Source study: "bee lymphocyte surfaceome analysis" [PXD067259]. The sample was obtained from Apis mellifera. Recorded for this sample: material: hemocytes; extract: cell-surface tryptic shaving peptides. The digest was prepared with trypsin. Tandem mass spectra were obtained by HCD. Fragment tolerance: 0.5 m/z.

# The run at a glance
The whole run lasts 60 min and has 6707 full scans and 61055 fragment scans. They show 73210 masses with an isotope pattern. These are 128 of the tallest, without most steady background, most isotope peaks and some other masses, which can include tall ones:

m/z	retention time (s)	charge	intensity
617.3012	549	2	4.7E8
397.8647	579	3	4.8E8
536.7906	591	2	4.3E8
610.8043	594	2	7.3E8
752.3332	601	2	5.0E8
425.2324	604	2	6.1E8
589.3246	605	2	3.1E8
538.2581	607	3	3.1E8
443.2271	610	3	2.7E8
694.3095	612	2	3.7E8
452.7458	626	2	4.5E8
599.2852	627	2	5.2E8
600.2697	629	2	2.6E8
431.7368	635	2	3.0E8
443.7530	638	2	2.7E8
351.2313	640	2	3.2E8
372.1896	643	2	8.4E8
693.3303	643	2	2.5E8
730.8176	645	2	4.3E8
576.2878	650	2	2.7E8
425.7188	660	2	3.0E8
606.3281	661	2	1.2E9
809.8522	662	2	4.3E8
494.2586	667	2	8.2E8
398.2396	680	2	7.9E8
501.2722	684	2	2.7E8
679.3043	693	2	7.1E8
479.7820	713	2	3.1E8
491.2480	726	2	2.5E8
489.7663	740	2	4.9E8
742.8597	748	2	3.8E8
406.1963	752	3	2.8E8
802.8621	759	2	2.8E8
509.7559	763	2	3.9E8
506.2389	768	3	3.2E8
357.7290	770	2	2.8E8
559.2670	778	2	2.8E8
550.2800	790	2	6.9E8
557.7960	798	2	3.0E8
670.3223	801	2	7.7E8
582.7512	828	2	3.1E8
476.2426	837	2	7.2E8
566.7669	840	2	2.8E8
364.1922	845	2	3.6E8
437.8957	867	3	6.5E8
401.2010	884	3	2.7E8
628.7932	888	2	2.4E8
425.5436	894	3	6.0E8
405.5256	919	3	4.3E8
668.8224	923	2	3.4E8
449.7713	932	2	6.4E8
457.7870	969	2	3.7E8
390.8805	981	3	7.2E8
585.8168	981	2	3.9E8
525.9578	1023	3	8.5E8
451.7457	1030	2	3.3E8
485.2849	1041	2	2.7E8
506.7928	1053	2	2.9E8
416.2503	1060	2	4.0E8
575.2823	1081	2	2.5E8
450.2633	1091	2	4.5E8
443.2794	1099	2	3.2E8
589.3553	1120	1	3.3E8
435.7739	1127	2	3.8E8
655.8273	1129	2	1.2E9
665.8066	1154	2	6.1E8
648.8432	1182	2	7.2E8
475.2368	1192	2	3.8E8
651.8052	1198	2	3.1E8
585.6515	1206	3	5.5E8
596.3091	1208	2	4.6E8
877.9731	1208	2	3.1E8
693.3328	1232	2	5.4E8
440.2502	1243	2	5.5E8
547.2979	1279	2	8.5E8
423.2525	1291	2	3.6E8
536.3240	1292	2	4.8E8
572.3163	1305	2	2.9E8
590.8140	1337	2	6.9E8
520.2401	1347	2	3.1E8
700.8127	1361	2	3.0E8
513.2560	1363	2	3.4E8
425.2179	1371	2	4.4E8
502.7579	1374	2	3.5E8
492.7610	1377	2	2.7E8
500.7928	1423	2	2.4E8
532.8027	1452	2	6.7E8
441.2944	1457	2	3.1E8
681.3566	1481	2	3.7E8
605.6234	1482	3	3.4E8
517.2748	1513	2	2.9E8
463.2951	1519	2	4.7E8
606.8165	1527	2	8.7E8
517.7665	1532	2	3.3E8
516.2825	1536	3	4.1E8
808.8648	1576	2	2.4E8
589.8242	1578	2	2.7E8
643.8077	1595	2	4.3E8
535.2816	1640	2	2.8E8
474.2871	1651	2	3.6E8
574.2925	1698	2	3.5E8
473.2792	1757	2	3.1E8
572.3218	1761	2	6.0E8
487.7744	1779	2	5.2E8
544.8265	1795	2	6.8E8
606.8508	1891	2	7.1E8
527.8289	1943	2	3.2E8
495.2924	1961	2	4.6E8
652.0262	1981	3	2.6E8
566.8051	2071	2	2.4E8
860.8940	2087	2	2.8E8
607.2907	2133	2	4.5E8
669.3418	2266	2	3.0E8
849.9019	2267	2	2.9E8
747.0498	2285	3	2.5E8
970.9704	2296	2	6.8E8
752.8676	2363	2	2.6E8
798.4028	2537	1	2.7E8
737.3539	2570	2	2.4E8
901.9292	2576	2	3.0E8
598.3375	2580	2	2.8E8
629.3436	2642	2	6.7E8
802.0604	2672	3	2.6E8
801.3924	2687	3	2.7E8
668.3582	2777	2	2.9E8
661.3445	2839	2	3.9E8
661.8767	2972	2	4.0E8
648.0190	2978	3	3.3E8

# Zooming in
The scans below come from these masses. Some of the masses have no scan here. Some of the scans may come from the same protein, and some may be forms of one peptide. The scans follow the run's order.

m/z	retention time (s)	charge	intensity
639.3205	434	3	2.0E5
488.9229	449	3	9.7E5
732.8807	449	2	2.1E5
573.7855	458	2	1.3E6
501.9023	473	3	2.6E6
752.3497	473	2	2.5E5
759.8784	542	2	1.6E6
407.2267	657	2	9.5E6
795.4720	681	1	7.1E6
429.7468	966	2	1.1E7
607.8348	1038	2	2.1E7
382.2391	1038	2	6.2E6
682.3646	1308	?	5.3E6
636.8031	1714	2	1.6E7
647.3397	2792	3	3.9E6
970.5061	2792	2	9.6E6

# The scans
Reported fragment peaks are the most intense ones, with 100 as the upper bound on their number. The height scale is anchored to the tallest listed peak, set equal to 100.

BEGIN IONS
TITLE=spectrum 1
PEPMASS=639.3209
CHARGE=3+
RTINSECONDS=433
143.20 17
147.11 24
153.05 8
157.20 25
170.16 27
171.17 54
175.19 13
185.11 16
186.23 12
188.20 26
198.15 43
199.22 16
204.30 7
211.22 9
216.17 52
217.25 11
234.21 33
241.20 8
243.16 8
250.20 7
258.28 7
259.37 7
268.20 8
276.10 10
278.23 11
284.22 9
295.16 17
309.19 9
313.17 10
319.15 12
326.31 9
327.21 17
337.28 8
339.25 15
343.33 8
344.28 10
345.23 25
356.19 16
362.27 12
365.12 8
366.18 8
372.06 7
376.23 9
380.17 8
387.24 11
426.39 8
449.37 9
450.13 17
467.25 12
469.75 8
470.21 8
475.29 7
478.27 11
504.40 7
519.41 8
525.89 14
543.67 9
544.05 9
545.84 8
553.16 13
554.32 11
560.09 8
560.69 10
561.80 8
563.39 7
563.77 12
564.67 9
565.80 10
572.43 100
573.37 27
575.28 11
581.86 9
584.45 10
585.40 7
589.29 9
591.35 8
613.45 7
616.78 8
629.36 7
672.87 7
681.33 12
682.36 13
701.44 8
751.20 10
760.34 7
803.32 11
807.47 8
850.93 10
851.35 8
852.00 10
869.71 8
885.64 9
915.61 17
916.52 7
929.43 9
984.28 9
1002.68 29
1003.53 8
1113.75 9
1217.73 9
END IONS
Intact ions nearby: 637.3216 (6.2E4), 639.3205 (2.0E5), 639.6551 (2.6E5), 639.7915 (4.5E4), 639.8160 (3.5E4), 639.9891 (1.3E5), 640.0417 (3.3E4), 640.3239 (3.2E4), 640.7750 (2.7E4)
Plausible peptides:
  QSPSGNQSQSNTKPLQSK (99%)
Identified fragments: y(1) at 147.11, a(2) at 188.20, b(2)-H2O at 198.15, b(2) at 216.17, y(2) at 234.21, b(3)-H2O at 295.16, b(3) at 313.17, y(3)-H2O at 344.28, y(3)-NH3 at 345.23, y(3) at 362.27, y(4) at 475.29, y(10)++ at 565.80, y(5) at 572.43, y(5) M+1 at 573.37, b(13)++ at 672.87, b(7)-H2O at 681.33, b(7)-NH3 at 682.36, y(16)++ at 850.93, b(17)++ or y(17)-H2O++ at 885.64, y(8) at 915.61, y(8) M+1 at 916.52, y(9) at 1002.68, y(9) M+1 at 1003.53, y(11) at 1217.73

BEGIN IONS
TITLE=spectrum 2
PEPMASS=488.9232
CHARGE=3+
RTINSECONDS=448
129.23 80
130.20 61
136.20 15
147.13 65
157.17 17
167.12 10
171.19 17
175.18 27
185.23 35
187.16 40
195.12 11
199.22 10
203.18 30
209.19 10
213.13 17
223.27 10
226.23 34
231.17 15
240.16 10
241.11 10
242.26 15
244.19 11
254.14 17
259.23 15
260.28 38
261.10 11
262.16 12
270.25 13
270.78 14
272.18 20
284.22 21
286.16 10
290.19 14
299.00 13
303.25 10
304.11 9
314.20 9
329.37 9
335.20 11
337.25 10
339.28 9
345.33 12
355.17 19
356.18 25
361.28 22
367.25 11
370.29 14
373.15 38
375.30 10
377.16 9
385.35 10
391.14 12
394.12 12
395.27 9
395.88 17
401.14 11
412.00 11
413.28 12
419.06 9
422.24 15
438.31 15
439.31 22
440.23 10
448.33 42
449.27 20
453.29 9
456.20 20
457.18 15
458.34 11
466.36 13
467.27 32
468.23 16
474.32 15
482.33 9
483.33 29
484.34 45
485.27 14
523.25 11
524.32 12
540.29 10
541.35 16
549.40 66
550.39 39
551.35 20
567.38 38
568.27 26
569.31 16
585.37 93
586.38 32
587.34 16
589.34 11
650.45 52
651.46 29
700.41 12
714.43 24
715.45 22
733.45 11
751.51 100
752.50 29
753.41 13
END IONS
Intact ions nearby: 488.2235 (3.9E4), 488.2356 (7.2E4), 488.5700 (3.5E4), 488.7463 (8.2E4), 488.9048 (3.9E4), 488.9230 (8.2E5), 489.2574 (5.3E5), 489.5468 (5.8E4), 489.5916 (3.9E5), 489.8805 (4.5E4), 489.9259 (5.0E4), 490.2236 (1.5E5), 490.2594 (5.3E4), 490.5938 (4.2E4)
Plausible peptides:
  KPSGNTETTTSTIK (99%)
Identified fragments: y(1)-H2O at 129.23, y(1) at 147.13, b(2)-NH3 at 209.19, b(2) at 226.23, y(2)-H2O at 242.26, y(2) at 260.28, y(3) at 361.28, b(4) at 370.29, y(4) at 448.33, b(5)-NH3 at 467.27, b(5) at 484.34, b(5) M+1 at 485.27, y(5) at 549.40, b(6)-H2O at 567.38, b(6) at 585.37, b(6) M+1 at 586.38, y(6) at 650.45, y(6) M+1 at 651.46, b(7) at 714.43, y(7) at 751.51, y(7) M+1 at 752.50

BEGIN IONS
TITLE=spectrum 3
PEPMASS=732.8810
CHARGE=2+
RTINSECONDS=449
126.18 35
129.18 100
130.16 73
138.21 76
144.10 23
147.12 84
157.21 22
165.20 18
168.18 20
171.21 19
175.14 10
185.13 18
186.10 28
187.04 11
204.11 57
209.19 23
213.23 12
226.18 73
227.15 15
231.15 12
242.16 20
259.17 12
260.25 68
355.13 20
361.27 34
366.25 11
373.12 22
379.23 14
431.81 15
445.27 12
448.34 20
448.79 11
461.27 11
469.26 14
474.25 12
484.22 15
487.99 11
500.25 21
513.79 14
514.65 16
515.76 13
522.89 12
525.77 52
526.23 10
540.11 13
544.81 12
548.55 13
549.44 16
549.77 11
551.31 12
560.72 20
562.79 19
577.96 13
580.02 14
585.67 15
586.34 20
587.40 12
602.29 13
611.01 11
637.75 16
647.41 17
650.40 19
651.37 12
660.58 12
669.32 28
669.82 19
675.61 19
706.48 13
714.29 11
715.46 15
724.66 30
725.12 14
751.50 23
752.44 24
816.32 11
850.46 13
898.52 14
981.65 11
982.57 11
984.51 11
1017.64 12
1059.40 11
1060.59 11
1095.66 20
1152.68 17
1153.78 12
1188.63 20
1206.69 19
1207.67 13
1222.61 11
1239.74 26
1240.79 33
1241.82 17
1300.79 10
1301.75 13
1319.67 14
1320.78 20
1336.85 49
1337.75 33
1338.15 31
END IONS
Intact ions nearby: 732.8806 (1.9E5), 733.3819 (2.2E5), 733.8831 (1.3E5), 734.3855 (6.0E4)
The same neutral mass as scan 2, in a different charge state and at about the same time. Shared peaks include that scan's b(5), y(1), y(2), y(3), y(4), y(5), y(6) and y(7).
Plausible peptides:
  KPSGNTETTTSTIK (99%)
Identified fragments: y(1)-H2O at 129.18, y(1) at 147.12, b(2)-NH3 at 209.19, b(2) at 226.18, y(2) at 260.25, y(3) at 361.27, y(4) at 448.34, b(5) at 484.22, y(10)++ at 548.55, y(5) at 549.44, y(6) at 650.40, y(7) at 751.50, b(9)-H2O at 898.52, y(9) at 981.65, b(10) at 1017.64, y(10) at 1095.66, y(11) at 1152.68, y(11) M+1 at 1153.78, b(12)-NH3 at 1188.63, y(12)-NH3 at 1222.61, y(12) at 1239.74, y(13)-NH3 at 1319.67, y(13) at 1336.85, y(13) M+1 at 1337.75

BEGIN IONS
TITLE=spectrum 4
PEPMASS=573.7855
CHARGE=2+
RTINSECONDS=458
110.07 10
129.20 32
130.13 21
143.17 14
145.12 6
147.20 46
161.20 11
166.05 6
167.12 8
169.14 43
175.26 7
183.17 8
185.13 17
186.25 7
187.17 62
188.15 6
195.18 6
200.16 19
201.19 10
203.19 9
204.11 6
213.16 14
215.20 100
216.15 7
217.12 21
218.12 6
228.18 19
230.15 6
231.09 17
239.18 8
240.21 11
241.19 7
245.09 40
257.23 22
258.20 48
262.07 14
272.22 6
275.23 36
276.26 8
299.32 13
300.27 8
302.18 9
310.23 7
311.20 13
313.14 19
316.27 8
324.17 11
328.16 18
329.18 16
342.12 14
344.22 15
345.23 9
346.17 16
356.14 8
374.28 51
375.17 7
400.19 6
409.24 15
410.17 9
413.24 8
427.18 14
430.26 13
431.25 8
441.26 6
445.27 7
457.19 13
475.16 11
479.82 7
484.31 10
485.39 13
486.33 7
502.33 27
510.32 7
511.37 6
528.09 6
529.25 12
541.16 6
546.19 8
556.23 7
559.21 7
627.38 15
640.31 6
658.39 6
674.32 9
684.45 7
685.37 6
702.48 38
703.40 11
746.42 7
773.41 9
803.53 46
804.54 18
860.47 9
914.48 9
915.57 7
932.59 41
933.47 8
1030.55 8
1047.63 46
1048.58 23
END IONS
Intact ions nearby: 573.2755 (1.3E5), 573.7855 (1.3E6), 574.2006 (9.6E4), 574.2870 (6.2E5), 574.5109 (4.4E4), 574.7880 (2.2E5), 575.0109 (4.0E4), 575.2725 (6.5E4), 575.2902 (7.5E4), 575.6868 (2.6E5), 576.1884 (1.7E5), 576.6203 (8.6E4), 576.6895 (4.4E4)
Plausible peptides:
  VDETEAQVQK (99%)
Identified fragments: y(1)-H2O at 129.20, y(1) at 147.20, a(2) at 187.17, b(2) at 215.20, y(2)-H2O at 257.23, y(2)-NH3 at 258.20, y(2) at 275.23, a(3) at 316.27, b(3) at 344.22, y(3) at 374.28, y(3) M+1 at 375.17, b(4)-H2O at 427.18, b(4) at 445.27, y(4)-H2O at 484.31, y(4)-NH3 at 485.39, y(4) at 502.33, b(5)-H2O at 556.23, b(6)-H2O at 627.38, y(6)-H2O at 684.45, y(6) at 702.48, y(6) M+1 at 703.40, b(7) at 773.41, y(7) at 803.53, y(7) M+1 at 804.54, y(8) at 932.59, y(8) M+1 at 933.47, y(9)-NH3 at 1030.55, y(9) at 1047.63, y(9) M+1 at 1048.58

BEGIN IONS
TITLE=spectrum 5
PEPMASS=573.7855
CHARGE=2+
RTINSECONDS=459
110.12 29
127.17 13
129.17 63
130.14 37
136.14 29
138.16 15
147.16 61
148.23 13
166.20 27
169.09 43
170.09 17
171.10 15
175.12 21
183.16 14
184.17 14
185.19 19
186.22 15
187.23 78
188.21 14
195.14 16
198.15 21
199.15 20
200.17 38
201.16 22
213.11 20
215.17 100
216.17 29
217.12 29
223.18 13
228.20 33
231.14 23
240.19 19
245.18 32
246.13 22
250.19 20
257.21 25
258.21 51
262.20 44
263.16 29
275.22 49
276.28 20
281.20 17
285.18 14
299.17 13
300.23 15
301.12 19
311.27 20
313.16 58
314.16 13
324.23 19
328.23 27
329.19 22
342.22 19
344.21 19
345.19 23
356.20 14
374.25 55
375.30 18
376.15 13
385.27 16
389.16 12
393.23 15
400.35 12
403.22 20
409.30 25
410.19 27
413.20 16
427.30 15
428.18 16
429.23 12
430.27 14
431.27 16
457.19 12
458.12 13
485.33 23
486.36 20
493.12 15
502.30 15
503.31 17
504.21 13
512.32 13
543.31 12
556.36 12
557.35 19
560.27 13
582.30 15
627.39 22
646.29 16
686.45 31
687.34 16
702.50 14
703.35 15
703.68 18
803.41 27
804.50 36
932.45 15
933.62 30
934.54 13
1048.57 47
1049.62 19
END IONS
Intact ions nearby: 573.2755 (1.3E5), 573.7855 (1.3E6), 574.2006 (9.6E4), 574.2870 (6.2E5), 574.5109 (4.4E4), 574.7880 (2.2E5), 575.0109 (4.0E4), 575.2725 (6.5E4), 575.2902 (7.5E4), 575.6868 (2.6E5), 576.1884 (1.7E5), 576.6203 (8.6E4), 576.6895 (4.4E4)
The same precursor as scan 4 and at about the same time. Shared peaks include scan 4's b(3), y(1), y(2), y(3), y(4), y(6), y(7) and y(8).
Plausible peptides:
  VDETEAQVQK (99%)
Identified fragments: y(1)-H2O at 129.17, y(1) at 147.16, a(2) at 187.23, b(2) at 215.17, y(2)-H2O at 257.21, y(2) at 275.22, b(3) at 344.21, y(3) at 374.25, y(3) M+1 at 375.30, b(4)-H2O at 427.30, y(4)-NH3 at 485.33, y(4) at 502.30, b(5)-H2O or y(5)-NH3 at 556.36, b(6)-H2O at 627.39, y(6) at 702.50, y(7) at 803.41, y(8) at 932.45

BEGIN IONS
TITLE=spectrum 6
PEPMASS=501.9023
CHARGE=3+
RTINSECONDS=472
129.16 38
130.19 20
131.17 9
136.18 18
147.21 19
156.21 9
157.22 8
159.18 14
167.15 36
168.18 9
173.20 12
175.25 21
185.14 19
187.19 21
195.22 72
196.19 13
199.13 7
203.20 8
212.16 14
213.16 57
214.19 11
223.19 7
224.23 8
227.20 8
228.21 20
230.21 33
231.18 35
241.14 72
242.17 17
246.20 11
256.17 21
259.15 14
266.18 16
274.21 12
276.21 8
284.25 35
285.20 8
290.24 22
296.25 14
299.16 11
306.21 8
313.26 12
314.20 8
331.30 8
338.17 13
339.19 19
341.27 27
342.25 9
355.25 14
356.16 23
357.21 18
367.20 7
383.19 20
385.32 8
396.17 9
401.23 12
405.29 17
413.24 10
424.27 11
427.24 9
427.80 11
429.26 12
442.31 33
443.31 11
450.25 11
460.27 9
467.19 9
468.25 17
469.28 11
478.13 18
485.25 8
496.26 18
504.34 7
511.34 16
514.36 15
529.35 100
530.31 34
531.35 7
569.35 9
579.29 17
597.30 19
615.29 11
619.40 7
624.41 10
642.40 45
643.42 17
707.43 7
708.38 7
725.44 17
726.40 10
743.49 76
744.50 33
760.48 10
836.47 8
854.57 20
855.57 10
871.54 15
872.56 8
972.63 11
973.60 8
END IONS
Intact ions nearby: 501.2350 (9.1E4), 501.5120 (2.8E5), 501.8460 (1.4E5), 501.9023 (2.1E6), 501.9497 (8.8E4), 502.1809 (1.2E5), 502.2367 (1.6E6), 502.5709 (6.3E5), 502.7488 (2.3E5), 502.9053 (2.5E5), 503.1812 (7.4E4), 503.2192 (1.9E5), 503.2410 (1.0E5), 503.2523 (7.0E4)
Plausible peptides:
  EEDGTTQTLSTGHK (99%)
Identified fragments: y(1)-H2O at 129.16, y(1) at 147.21, a(2) at 231.18, b(2)-H2O at 241.14, b(2) at 259.15, y(2)-H2O at 266.18, y(2) at 284.25, y(3) at 341.27, b(3)-H2O at 356.16, b(4)-H2O at 413.24, y(4)-H2O at 424.27, y(4) at 442.31, y(4) M+1 at 443.31, a(5) at 504.34, y(5)-H2O at 511.34, y(5) at 529.35, y(5) M+1 at 530.31, b(6)-H2O at 615.29, y(6)-H2O at 624.41, y(6) at 642.40, y(6) M+1 at 643.42, y(7) at 743.49, y(7) M+1 at 744.50, y(8) at 871.54, y(8) M+1 at 872.56, y(9) at 972.63, y(9) M+1 at 973.60

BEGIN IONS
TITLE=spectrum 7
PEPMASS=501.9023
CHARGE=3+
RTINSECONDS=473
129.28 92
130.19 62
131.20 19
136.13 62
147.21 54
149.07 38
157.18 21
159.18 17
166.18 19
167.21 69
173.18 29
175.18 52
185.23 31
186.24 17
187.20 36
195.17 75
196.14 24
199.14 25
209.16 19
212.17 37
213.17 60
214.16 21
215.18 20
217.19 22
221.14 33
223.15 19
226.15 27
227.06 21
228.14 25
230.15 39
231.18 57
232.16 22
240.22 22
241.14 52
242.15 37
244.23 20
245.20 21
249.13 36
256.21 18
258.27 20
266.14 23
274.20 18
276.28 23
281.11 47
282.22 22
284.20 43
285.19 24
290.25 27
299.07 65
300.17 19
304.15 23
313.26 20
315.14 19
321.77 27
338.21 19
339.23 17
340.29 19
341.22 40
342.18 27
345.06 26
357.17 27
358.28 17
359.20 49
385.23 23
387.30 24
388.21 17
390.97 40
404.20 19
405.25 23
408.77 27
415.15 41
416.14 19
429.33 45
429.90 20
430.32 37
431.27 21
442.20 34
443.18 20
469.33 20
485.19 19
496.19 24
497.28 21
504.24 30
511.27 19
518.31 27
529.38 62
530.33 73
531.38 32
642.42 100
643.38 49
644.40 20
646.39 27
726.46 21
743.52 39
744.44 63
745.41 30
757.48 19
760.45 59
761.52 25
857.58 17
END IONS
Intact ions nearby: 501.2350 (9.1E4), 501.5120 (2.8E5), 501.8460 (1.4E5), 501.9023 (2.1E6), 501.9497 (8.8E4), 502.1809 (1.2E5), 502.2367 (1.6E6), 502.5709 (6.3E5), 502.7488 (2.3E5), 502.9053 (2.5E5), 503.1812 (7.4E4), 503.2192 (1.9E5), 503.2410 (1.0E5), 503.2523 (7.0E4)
Same precursor as scan 6 and at about the same time. Recurring here: that scan's y(1), y(2), y(3), y(4), y(5), y(6) and y(7).
Plausible peptides:
  EEDGTTQTLSTGHK (99%)
Identified fragments: y(1) at 147.21, a(2) at 231.18, b(2)-H2O at 241.14, y(2) at 284.20, y(3) at 341.22, y(4) at 442.20, y(5) at 529.38, y(6) at 642.42, y(6) M+1 at 643.38, y(7) at 743.52

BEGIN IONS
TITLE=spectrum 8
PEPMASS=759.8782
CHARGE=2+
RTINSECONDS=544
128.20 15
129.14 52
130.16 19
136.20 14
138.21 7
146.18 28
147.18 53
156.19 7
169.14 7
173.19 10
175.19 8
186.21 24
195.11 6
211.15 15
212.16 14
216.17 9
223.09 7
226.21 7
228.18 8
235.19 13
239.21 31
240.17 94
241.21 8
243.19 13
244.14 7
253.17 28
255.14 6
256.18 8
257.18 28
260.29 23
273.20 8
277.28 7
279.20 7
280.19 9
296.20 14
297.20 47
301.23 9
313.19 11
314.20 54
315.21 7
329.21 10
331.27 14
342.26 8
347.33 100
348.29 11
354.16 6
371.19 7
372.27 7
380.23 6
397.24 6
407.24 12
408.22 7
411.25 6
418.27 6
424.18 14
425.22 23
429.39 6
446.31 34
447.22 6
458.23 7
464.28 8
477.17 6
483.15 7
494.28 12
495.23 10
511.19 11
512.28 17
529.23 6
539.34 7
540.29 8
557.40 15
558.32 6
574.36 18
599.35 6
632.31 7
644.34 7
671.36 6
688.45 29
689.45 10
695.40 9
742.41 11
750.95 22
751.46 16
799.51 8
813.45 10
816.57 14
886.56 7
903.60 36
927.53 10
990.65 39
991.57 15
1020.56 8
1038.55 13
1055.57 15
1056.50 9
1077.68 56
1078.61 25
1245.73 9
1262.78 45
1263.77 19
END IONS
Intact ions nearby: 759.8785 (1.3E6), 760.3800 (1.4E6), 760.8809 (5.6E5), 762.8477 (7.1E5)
Plausible peptides:
  QQGQSSSQNQVSLK (99%)
Identified fragments: y(1)-H2O at 129.14, y(1) at 147.18, b(2)-H2O at 239.21, b(2)-NH3 at 240.17, b(2) at 257.18, y(2) at 260.29, b(3)-H2O at 296.20, b(3)-NH3 at 297.20, b(3) at 314.20, y(3) at 347.33, b(4)-H2O at 424.18, b(4)-NH3 at 425.22, y(4)-NH3 at 429.39, y(4) at 446.31, y(4) M+1 at 447.22, b(5)-NH3 at 512.28, b(5) at 529.23, y(10)++ at 539.34, y(5)-NH3 at 557.40, y(5)-NH3 M+1 at 558.32, y(5) at 574.36, b(6)-NH3 at 599.35, y(6)-NH3 at 671.36, y(6) at 688.45, y(6) M+1 at 689.45, p-H2O++ at 750.95, y(7)-NH3 at 799.51, b(8)-H2O at 813.45, y(7) at 816.57, y(8)-NH3 at 886.56, y(8) at 903.60, b(9)-H2O at 927.53, y(9) at 990.65, y(9) M+1 at 991.57, b(10)-H2O at 1055.57, y(10) at 1077.68, y(10) M+1 at 1078.61, y(12) at 1262.78, y(12) M+1 at 1263.77

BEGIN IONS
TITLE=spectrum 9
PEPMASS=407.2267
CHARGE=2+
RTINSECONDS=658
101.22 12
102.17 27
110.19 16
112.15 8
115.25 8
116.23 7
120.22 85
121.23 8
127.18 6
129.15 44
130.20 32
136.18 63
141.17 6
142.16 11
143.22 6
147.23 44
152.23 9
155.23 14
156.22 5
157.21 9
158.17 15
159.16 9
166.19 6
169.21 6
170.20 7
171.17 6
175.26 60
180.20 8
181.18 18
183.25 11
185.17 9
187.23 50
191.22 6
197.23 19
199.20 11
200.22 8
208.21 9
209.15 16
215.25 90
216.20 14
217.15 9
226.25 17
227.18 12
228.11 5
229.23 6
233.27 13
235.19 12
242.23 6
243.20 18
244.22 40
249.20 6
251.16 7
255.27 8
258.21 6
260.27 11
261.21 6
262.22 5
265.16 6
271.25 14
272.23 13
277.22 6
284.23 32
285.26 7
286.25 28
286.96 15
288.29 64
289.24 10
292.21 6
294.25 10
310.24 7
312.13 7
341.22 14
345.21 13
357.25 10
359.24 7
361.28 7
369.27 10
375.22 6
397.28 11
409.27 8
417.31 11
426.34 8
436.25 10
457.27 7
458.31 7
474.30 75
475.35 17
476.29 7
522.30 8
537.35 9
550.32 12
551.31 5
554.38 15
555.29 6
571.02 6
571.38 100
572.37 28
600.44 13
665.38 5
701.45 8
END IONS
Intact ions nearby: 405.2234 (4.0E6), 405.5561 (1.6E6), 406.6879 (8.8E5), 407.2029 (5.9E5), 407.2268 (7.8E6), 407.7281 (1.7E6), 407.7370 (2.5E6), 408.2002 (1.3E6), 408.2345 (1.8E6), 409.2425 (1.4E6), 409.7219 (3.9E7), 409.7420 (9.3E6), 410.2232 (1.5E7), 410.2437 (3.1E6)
Plausible peptides:
  LEPGEIR (80%)
Identified fragments: y(1)-H2O at 157.21, y(1)-NH3 at 158.17, y(1) at 175.26, a(2) at 215.25, b(2) at 243.20, y(2)-NH3 at 271.25, y(5)++ at 286.25, y(2) at 288.29, b(4) at 397.28, y(3) at 417.31, y(4)-NH3 at 457.27, y(4) at 474.30, y(4) M+1 at 475.35, y(5)-NH3 at 554.38, y(5)-NH3 M+1 at 555.29, y(5) at 571.38, y(5) M+1 at 572.37

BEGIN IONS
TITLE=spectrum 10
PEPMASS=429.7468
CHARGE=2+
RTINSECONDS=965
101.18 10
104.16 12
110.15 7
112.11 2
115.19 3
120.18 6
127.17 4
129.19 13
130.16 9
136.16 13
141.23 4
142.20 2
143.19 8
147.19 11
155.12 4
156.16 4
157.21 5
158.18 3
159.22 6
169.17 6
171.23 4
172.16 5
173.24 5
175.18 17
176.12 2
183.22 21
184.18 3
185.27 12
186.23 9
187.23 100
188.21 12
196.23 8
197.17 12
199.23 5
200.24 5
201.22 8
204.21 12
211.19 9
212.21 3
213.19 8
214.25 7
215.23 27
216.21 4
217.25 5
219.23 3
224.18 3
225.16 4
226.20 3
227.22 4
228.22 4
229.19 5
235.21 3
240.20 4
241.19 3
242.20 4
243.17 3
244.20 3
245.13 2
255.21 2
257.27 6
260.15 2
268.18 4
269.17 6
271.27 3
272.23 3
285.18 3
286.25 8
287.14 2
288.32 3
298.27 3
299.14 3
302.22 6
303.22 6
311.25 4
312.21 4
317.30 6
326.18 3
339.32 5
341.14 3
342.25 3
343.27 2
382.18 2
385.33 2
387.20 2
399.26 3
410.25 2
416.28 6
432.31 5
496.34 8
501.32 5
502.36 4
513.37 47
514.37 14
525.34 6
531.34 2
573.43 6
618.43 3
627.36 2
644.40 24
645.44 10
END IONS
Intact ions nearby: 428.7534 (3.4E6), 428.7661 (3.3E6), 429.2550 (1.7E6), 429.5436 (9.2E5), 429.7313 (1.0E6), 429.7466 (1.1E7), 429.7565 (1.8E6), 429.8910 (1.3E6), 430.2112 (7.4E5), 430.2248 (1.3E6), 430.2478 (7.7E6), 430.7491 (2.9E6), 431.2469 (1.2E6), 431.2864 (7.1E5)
Plausible peptides:
  TLMPIQR (90%)
Identified fragments: imm. M at 104.16, y(1) at 175.18, a(2) at 187.23, b(2)-H2O at 197.17, b(2) at 215.23, y(2)-NH3 at 286.25, y(3) at 416.28, y(4) at 513.37, y(4) M+1 at 514.37, y(5) at 644.40, y(5) M+1 at 645.44

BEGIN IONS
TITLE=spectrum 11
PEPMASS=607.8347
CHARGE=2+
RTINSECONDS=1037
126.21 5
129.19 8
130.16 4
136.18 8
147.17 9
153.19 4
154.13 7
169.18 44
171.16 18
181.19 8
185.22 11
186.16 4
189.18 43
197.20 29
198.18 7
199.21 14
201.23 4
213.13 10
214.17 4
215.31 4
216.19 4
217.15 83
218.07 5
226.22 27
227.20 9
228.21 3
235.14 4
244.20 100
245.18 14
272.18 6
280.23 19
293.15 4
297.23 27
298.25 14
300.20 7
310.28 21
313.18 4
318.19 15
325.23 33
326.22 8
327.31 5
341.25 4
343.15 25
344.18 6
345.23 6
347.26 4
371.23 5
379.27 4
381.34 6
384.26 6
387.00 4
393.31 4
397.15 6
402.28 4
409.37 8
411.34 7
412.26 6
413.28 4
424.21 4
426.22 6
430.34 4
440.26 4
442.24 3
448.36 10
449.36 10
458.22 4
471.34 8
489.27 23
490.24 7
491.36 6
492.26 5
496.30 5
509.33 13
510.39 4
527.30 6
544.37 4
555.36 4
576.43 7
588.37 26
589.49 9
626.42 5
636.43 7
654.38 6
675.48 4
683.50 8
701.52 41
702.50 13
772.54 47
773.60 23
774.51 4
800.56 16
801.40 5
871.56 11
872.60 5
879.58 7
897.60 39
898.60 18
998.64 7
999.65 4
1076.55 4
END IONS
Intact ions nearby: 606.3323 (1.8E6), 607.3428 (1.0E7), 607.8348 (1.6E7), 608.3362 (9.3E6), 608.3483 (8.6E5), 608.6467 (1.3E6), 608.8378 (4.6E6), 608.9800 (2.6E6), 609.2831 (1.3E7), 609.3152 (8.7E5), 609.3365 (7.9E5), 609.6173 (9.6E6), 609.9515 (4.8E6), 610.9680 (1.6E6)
Plausible peptides:
  SETPVLVSGTPK (99%)
Identified fragments: y(1)-H2O at 129.19, y(1) at 147.17, a(2) at 189.18, b(2)-H2O at 199.21, b(2) at 217.15, y(2)-H2O at 226.22, y(2) at 244.20, b(3)-H2O at 300.20, b(3) at 318.19, y(3) at 345.23, y(4)-H2O at 384.26, b(4)-H2O at 397.15, y(4) at 402.28, y(5)-H2O at 471.34, y(5) at 489.27, y(5) M+1 at 490.24, b(5)-H2O at 496.30, y(6) at 588.37, y(6) M+1 at 589.49, y(7)-H2O at 683.50, y(7) at 701.52, y(7) M+1 at 702.50, y(8) at 800.56, y(8) M+1 at 801.40, y(9)-H2O at 879.58, y(9) at 897.60, y(9) M+1 at 898.60, y(10) at 998.64, y(10) M+1 at 999.65

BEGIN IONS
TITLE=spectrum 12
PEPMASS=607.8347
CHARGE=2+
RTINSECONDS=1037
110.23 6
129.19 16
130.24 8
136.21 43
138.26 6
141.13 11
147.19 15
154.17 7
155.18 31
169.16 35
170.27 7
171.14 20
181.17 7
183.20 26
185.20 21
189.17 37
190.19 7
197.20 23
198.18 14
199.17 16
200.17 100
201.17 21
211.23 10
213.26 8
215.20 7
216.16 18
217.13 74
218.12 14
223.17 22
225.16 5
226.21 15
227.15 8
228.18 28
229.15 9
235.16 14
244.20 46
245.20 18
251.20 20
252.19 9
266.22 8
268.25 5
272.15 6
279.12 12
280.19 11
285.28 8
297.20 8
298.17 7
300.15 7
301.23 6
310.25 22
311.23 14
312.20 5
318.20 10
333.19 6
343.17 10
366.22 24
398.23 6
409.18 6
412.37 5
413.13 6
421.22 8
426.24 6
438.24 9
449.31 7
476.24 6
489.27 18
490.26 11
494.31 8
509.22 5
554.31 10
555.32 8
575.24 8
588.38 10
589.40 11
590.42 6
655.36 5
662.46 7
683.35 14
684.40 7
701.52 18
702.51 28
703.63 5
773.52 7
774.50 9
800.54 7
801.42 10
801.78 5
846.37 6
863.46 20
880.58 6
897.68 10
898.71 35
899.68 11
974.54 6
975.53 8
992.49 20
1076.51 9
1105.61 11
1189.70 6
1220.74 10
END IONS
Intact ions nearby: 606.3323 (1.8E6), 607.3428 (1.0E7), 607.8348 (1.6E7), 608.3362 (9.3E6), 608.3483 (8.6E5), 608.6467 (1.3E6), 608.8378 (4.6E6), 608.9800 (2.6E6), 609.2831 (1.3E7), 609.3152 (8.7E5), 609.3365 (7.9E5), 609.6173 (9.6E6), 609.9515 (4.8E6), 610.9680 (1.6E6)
Same precursor as scan 11 and at about the same time. Shared peaks include scan 11's b(3), y(1), y(2), y(5), y(6), y(7), y(8) and y(9).
Plausible peptides:
  SETPVLVSGTPK (99%)
Identified fragments: y(1)-H2O at 129.19, y(1) at 147.19, a(2) at 189.17, b(2)-H2O at 199.17, b(2) at 217.13, y(2)-H2O at 226.21, y(2) at 244.20, b(3)-H2O at 300.15, b(3) at 318.20, y(9)++ at 449.31, y(5) at 489.27, y(6) at 588.38, y(7)-H2O at 683.35, y(7) at 701.52, y(8) at 800.54, y(9)-NH3 at 880.58, y(9) at 897.68

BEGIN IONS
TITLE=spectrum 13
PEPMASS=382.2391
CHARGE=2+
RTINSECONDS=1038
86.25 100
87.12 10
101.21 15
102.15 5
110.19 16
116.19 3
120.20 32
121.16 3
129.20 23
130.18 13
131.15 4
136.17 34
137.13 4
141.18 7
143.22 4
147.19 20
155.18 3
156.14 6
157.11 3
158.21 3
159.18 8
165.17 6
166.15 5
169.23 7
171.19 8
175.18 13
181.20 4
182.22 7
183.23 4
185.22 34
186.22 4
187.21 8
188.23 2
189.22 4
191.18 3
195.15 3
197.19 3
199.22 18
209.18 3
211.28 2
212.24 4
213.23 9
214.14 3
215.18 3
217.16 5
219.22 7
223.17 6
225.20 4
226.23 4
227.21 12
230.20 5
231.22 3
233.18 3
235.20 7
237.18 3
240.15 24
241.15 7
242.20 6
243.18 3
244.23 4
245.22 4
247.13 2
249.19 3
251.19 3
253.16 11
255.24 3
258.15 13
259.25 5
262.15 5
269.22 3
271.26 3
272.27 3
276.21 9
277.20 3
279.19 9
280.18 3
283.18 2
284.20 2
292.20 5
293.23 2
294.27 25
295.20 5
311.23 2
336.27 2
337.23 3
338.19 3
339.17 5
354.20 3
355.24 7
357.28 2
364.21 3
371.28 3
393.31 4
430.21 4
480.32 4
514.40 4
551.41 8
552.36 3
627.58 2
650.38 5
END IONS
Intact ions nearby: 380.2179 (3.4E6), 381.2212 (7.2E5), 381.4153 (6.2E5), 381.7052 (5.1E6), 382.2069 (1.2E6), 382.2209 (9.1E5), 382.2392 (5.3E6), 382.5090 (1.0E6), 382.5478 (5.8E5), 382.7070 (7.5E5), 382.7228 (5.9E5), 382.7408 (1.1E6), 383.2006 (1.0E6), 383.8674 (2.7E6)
Plausible peptides:
  IVASVFK (98%)
Identified fragments: imm. F at 120.20, y(1)-H2O at 129.20, y(1) at 147.19, a(2) at 185.22, b(2) at 213.23, y(2)-H2O or y(5)++ at 276.21, y(2) at 294.27, b(4) at 371.28, y(3) at 393.31, y(4) at 480.32, y(5) at 551.41, y(5) M+1 at 552.36

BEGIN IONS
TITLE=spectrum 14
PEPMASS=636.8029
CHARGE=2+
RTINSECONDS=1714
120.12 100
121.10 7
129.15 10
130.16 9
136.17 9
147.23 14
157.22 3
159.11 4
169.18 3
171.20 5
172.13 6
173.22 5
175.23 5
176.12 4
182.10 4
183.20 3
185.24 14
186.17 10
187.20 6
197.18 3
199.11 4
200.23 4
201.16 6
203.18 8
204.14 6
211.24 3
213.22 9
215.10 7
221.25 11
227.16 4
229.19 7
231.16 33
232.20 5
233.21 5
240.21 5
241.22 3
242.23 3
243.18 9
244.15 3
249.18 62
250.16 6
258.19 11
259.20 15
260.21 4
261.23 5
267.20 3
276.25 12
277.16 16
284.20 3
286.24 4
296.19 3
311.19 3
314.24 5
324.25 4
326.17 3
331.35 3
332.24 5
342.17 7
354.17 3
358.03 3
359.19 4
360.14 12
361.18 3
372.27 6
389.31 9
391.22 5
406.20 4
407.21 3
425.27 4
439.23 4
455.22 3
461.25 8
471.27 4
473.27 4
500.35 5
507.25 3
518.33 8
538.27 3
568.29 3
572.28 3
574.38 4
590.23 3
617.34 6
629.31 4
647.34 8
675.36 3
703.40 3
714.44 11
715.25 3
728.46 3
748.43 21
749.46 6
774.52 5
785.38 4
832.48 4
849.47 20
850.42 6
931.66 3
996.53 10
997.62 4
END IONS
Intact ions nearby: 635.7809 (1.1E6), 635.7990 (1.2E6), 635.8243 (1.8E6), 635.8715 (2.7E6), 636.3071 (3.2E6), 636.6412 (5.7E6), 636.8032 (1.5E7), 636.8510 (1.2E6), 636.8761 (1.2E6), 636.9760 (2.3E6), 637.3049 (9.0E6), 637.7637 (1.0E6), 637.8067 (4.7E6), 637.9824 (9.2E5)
Plausible peptides:
  EFFTTEELEK (99%)
Identified fragments: imm. F at 120.12, y(1)-H2O at 129.15, y(1) at 147.23, a(2) at 249.18, y(2)-H2O at 258.19, b(2)-H2O or y(2)-NH3 at 259.20, y(2) at 276.25, b(2) at 277.16, y(3)-NH3 at 372.27, y(3) at 389.31, b(3)-H2O at 406.20, y(4)-H2O at 500.35, b(4)-H2O at 507.25, y(4) at 518.33, y(5)-H2O at 629.31, y(5) at 647.34, y(6) at 748.43, y(6) M+1 at 749.46, y(7)-NH3 at 832.48, y(7) at 849.47, y(7) M+1 at 850.42, y(8) at 996.53

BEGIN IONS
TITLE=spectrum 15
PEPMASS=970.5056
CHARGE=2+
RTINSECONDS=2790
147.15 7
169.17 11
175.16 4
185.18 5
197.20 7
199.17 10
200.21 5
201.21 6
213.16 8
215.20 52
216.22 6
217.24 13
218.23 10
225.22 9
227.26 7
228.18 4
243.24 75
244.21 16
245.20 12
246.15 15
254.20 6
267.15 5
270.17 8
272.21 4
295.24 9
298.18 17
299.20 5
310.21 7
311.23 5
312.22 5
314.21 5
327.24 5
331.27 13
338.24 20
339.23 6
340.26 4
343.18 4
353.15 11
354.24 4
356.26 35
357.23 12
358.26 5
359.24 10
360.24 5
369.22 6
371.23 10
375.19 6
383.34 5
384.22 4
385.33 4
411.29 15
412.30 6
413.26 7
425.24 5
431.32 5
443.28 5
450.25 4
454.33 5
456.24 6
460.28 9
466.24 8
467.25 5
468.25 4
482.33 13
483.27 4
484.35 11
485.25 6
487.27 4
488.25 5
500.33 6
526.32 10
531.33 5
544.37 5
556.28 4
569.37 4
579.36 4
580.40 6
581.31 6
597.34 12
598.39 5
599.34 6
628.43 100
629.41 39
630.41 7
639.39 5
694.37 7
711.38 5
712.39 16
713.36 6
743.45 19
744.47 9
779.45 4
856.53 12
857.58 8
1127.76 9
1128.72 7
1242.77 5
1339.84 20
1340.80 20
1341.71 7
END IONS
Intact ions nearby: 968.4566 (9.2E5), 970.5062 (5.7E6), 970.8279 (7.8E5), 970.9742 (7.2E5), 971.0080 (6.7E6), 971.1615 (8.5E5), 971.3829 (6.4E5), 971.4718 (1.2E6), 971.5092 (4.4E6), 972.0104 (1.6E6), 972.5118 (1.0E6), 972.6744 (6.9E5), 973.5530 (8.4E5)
Plausible peptides:
  EIIMNPDGTIIDPAELAK (99%)
Identified fragments: y(1) at 147.15, y(2)-NH3 at 201.21, a(2) at 215.20, y(2) at 218.23, b(2)-H2O at 225.22, b(2) at 243.24, y(3)-NH3 at 314.21, y(3) at 331.27, b(3)-H2O at 338.24, b(3) at 356.26, b(3) M+1 at 357.23, y(4)-NH3 at 443.28, y(4) at 460.28, b(4) at 487.27, y(5) at 531.33, y(6) at 628.43, y(6) M+1 at 629.41, y(7) at 743.45, y(7) M+1 at 744.47, y(8) at 856.53, y(8) M+1 at 857.58, y(11) at 1127.76, y(11) M+1 at 1128.72, y(12) at 1242.77, y(13) at 1339.84, y(13) M+1 at 1340.80

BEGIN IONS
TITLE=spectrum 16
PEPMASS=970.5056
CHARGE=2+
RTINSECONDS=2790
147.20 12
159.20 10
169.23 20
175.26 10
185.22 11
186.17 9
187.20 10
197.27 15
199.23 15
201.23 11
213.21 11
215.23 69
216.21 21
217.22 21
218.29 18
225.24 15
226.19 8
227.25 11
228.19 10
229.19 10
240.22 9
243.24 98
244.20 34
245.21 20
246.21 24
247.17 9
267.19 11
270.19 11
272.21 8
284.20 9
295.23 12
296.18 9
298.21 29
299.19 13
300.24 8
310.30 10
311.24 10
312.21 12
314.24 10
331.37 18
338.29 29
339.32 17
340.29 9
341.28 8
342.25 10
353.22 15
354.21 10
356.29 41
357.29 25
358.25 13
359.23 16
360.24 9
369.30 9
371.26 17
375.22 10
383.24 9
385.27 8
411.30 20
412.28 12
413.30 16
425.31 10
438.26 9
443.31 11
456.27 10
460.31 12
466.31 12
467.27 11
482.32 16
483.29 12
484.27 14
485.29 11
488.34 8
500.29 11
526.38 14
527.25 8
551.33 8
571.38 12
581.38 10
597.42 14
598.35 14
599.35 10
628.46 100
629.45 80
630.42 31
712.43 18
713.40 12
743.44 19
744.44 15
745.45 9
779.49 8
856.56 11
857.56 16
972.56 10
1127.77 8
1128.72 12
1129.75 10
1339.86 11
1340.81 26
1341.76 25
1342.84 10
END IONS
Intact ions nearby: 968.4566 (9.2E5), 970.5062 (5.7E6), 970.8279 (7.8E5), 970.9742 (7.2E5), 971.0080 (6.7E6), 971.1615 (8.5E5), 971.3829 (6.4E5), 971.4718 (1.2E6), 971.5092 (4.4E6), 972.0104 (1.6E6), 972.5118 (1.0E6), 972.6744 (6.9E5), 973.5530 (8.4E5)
The same precursor as scan 15 and at about the same time. Recurring here: that scan's y(1), y(3), y(4), y(6), y(7), y(8), y(11) and y(13).
Plausible peptides:
  EIIMNPDGTIIDPAELAK (99%)
Identified fragments: y(1) at 147.20, y(2)-NH3 at 201.23, a(2) at 215.23, b(2)-H2O at 225.24, b(2) at 243.24, y(3) at 331.37, b(3)-H2O at 338.29, b(3) at 356.29, y(4)-NH3 at 443.31, y(4) at 460.31, y(6) at 628.46, y(7) at 743.44, y(8) at 856.56, y(11) at 1127.77, y(13) at 1339.86

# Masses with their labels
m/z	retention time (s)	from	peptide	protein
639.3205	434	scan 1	QSPSGNQSQSNTKPLQSK	Uncharacterized protein LOC725061 (A0A7M7LKI9)
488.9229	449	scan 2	KPSGNTETTTSTIK	Uncharacterized protein LOC725061 (A0A7M7LKI9)
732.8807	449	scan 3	KPSGNTETTTSTIK	Uncharacterized protein LOC725061 (A0A7M7LKI9)
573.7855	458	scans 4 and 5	VDETEAQVQK	Uncharacterized protein LOC725061 (A0A7M7LKI9)
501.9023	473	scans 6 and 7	EEDGTTQTLSTGHK	Uncharacterized protein LOC725061 (A0A7M7LKI9)
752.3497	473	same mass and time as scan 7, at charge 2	EEDGTTQTLSTGHK	Uncharacterized protein LOC725061 (A0A7M7LKI9)
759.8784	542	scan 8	QQGQSSSQNQVSLK	Uncharacterized protein LOC725061 (A0A7M7LKI9)
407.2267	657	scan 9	LEPGEIR (uncertain)	Uncharacterized protein LOC725061 (A0A7M7LKI9), if the peptide is right
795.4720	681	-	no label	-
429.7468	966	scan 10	TLMPIQR	Uncharacterized protein LOC725061 (A0A7M7LKI9)
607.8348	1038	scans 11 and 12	SETPVLVSGTPK	Uncharacterized protein LOC725061 (A0A7M7LKI9)
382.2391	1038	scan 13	IVASVFK	Uncharacterized protein LOC725061 (A0A7M7LKI9)
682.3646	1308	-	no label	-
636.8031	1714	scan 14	EFFTTEELEK	Uncharacterized protein LOC725061 (A0A7M7LKI9)
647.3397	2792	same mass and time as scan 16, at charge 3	EIIMNPDGTIIDPAELAK	Uncharacterized protein LOC725061 (A0A7M7LKI9)
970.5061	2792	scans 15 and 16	EIIMNPDGTIIDPAELAK	Uncharacterized protein LOC725061 (A0A7M7LKI9)

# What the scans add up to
- Scans 1, 2, 3, 4, 5, 6, 7, 8, 10, 11, 12, 13, 14, 15 and 16: 10 peptides of Uncharacterized protein LOC725061 (LOC725061, A0A7M7LKI9). These scans cover residues 325-334, 575-581, 591-608, 619-635, 662-675, 679-690, 705-732 and 751-768 of its 1217 residues. Scan 9 may belong here too.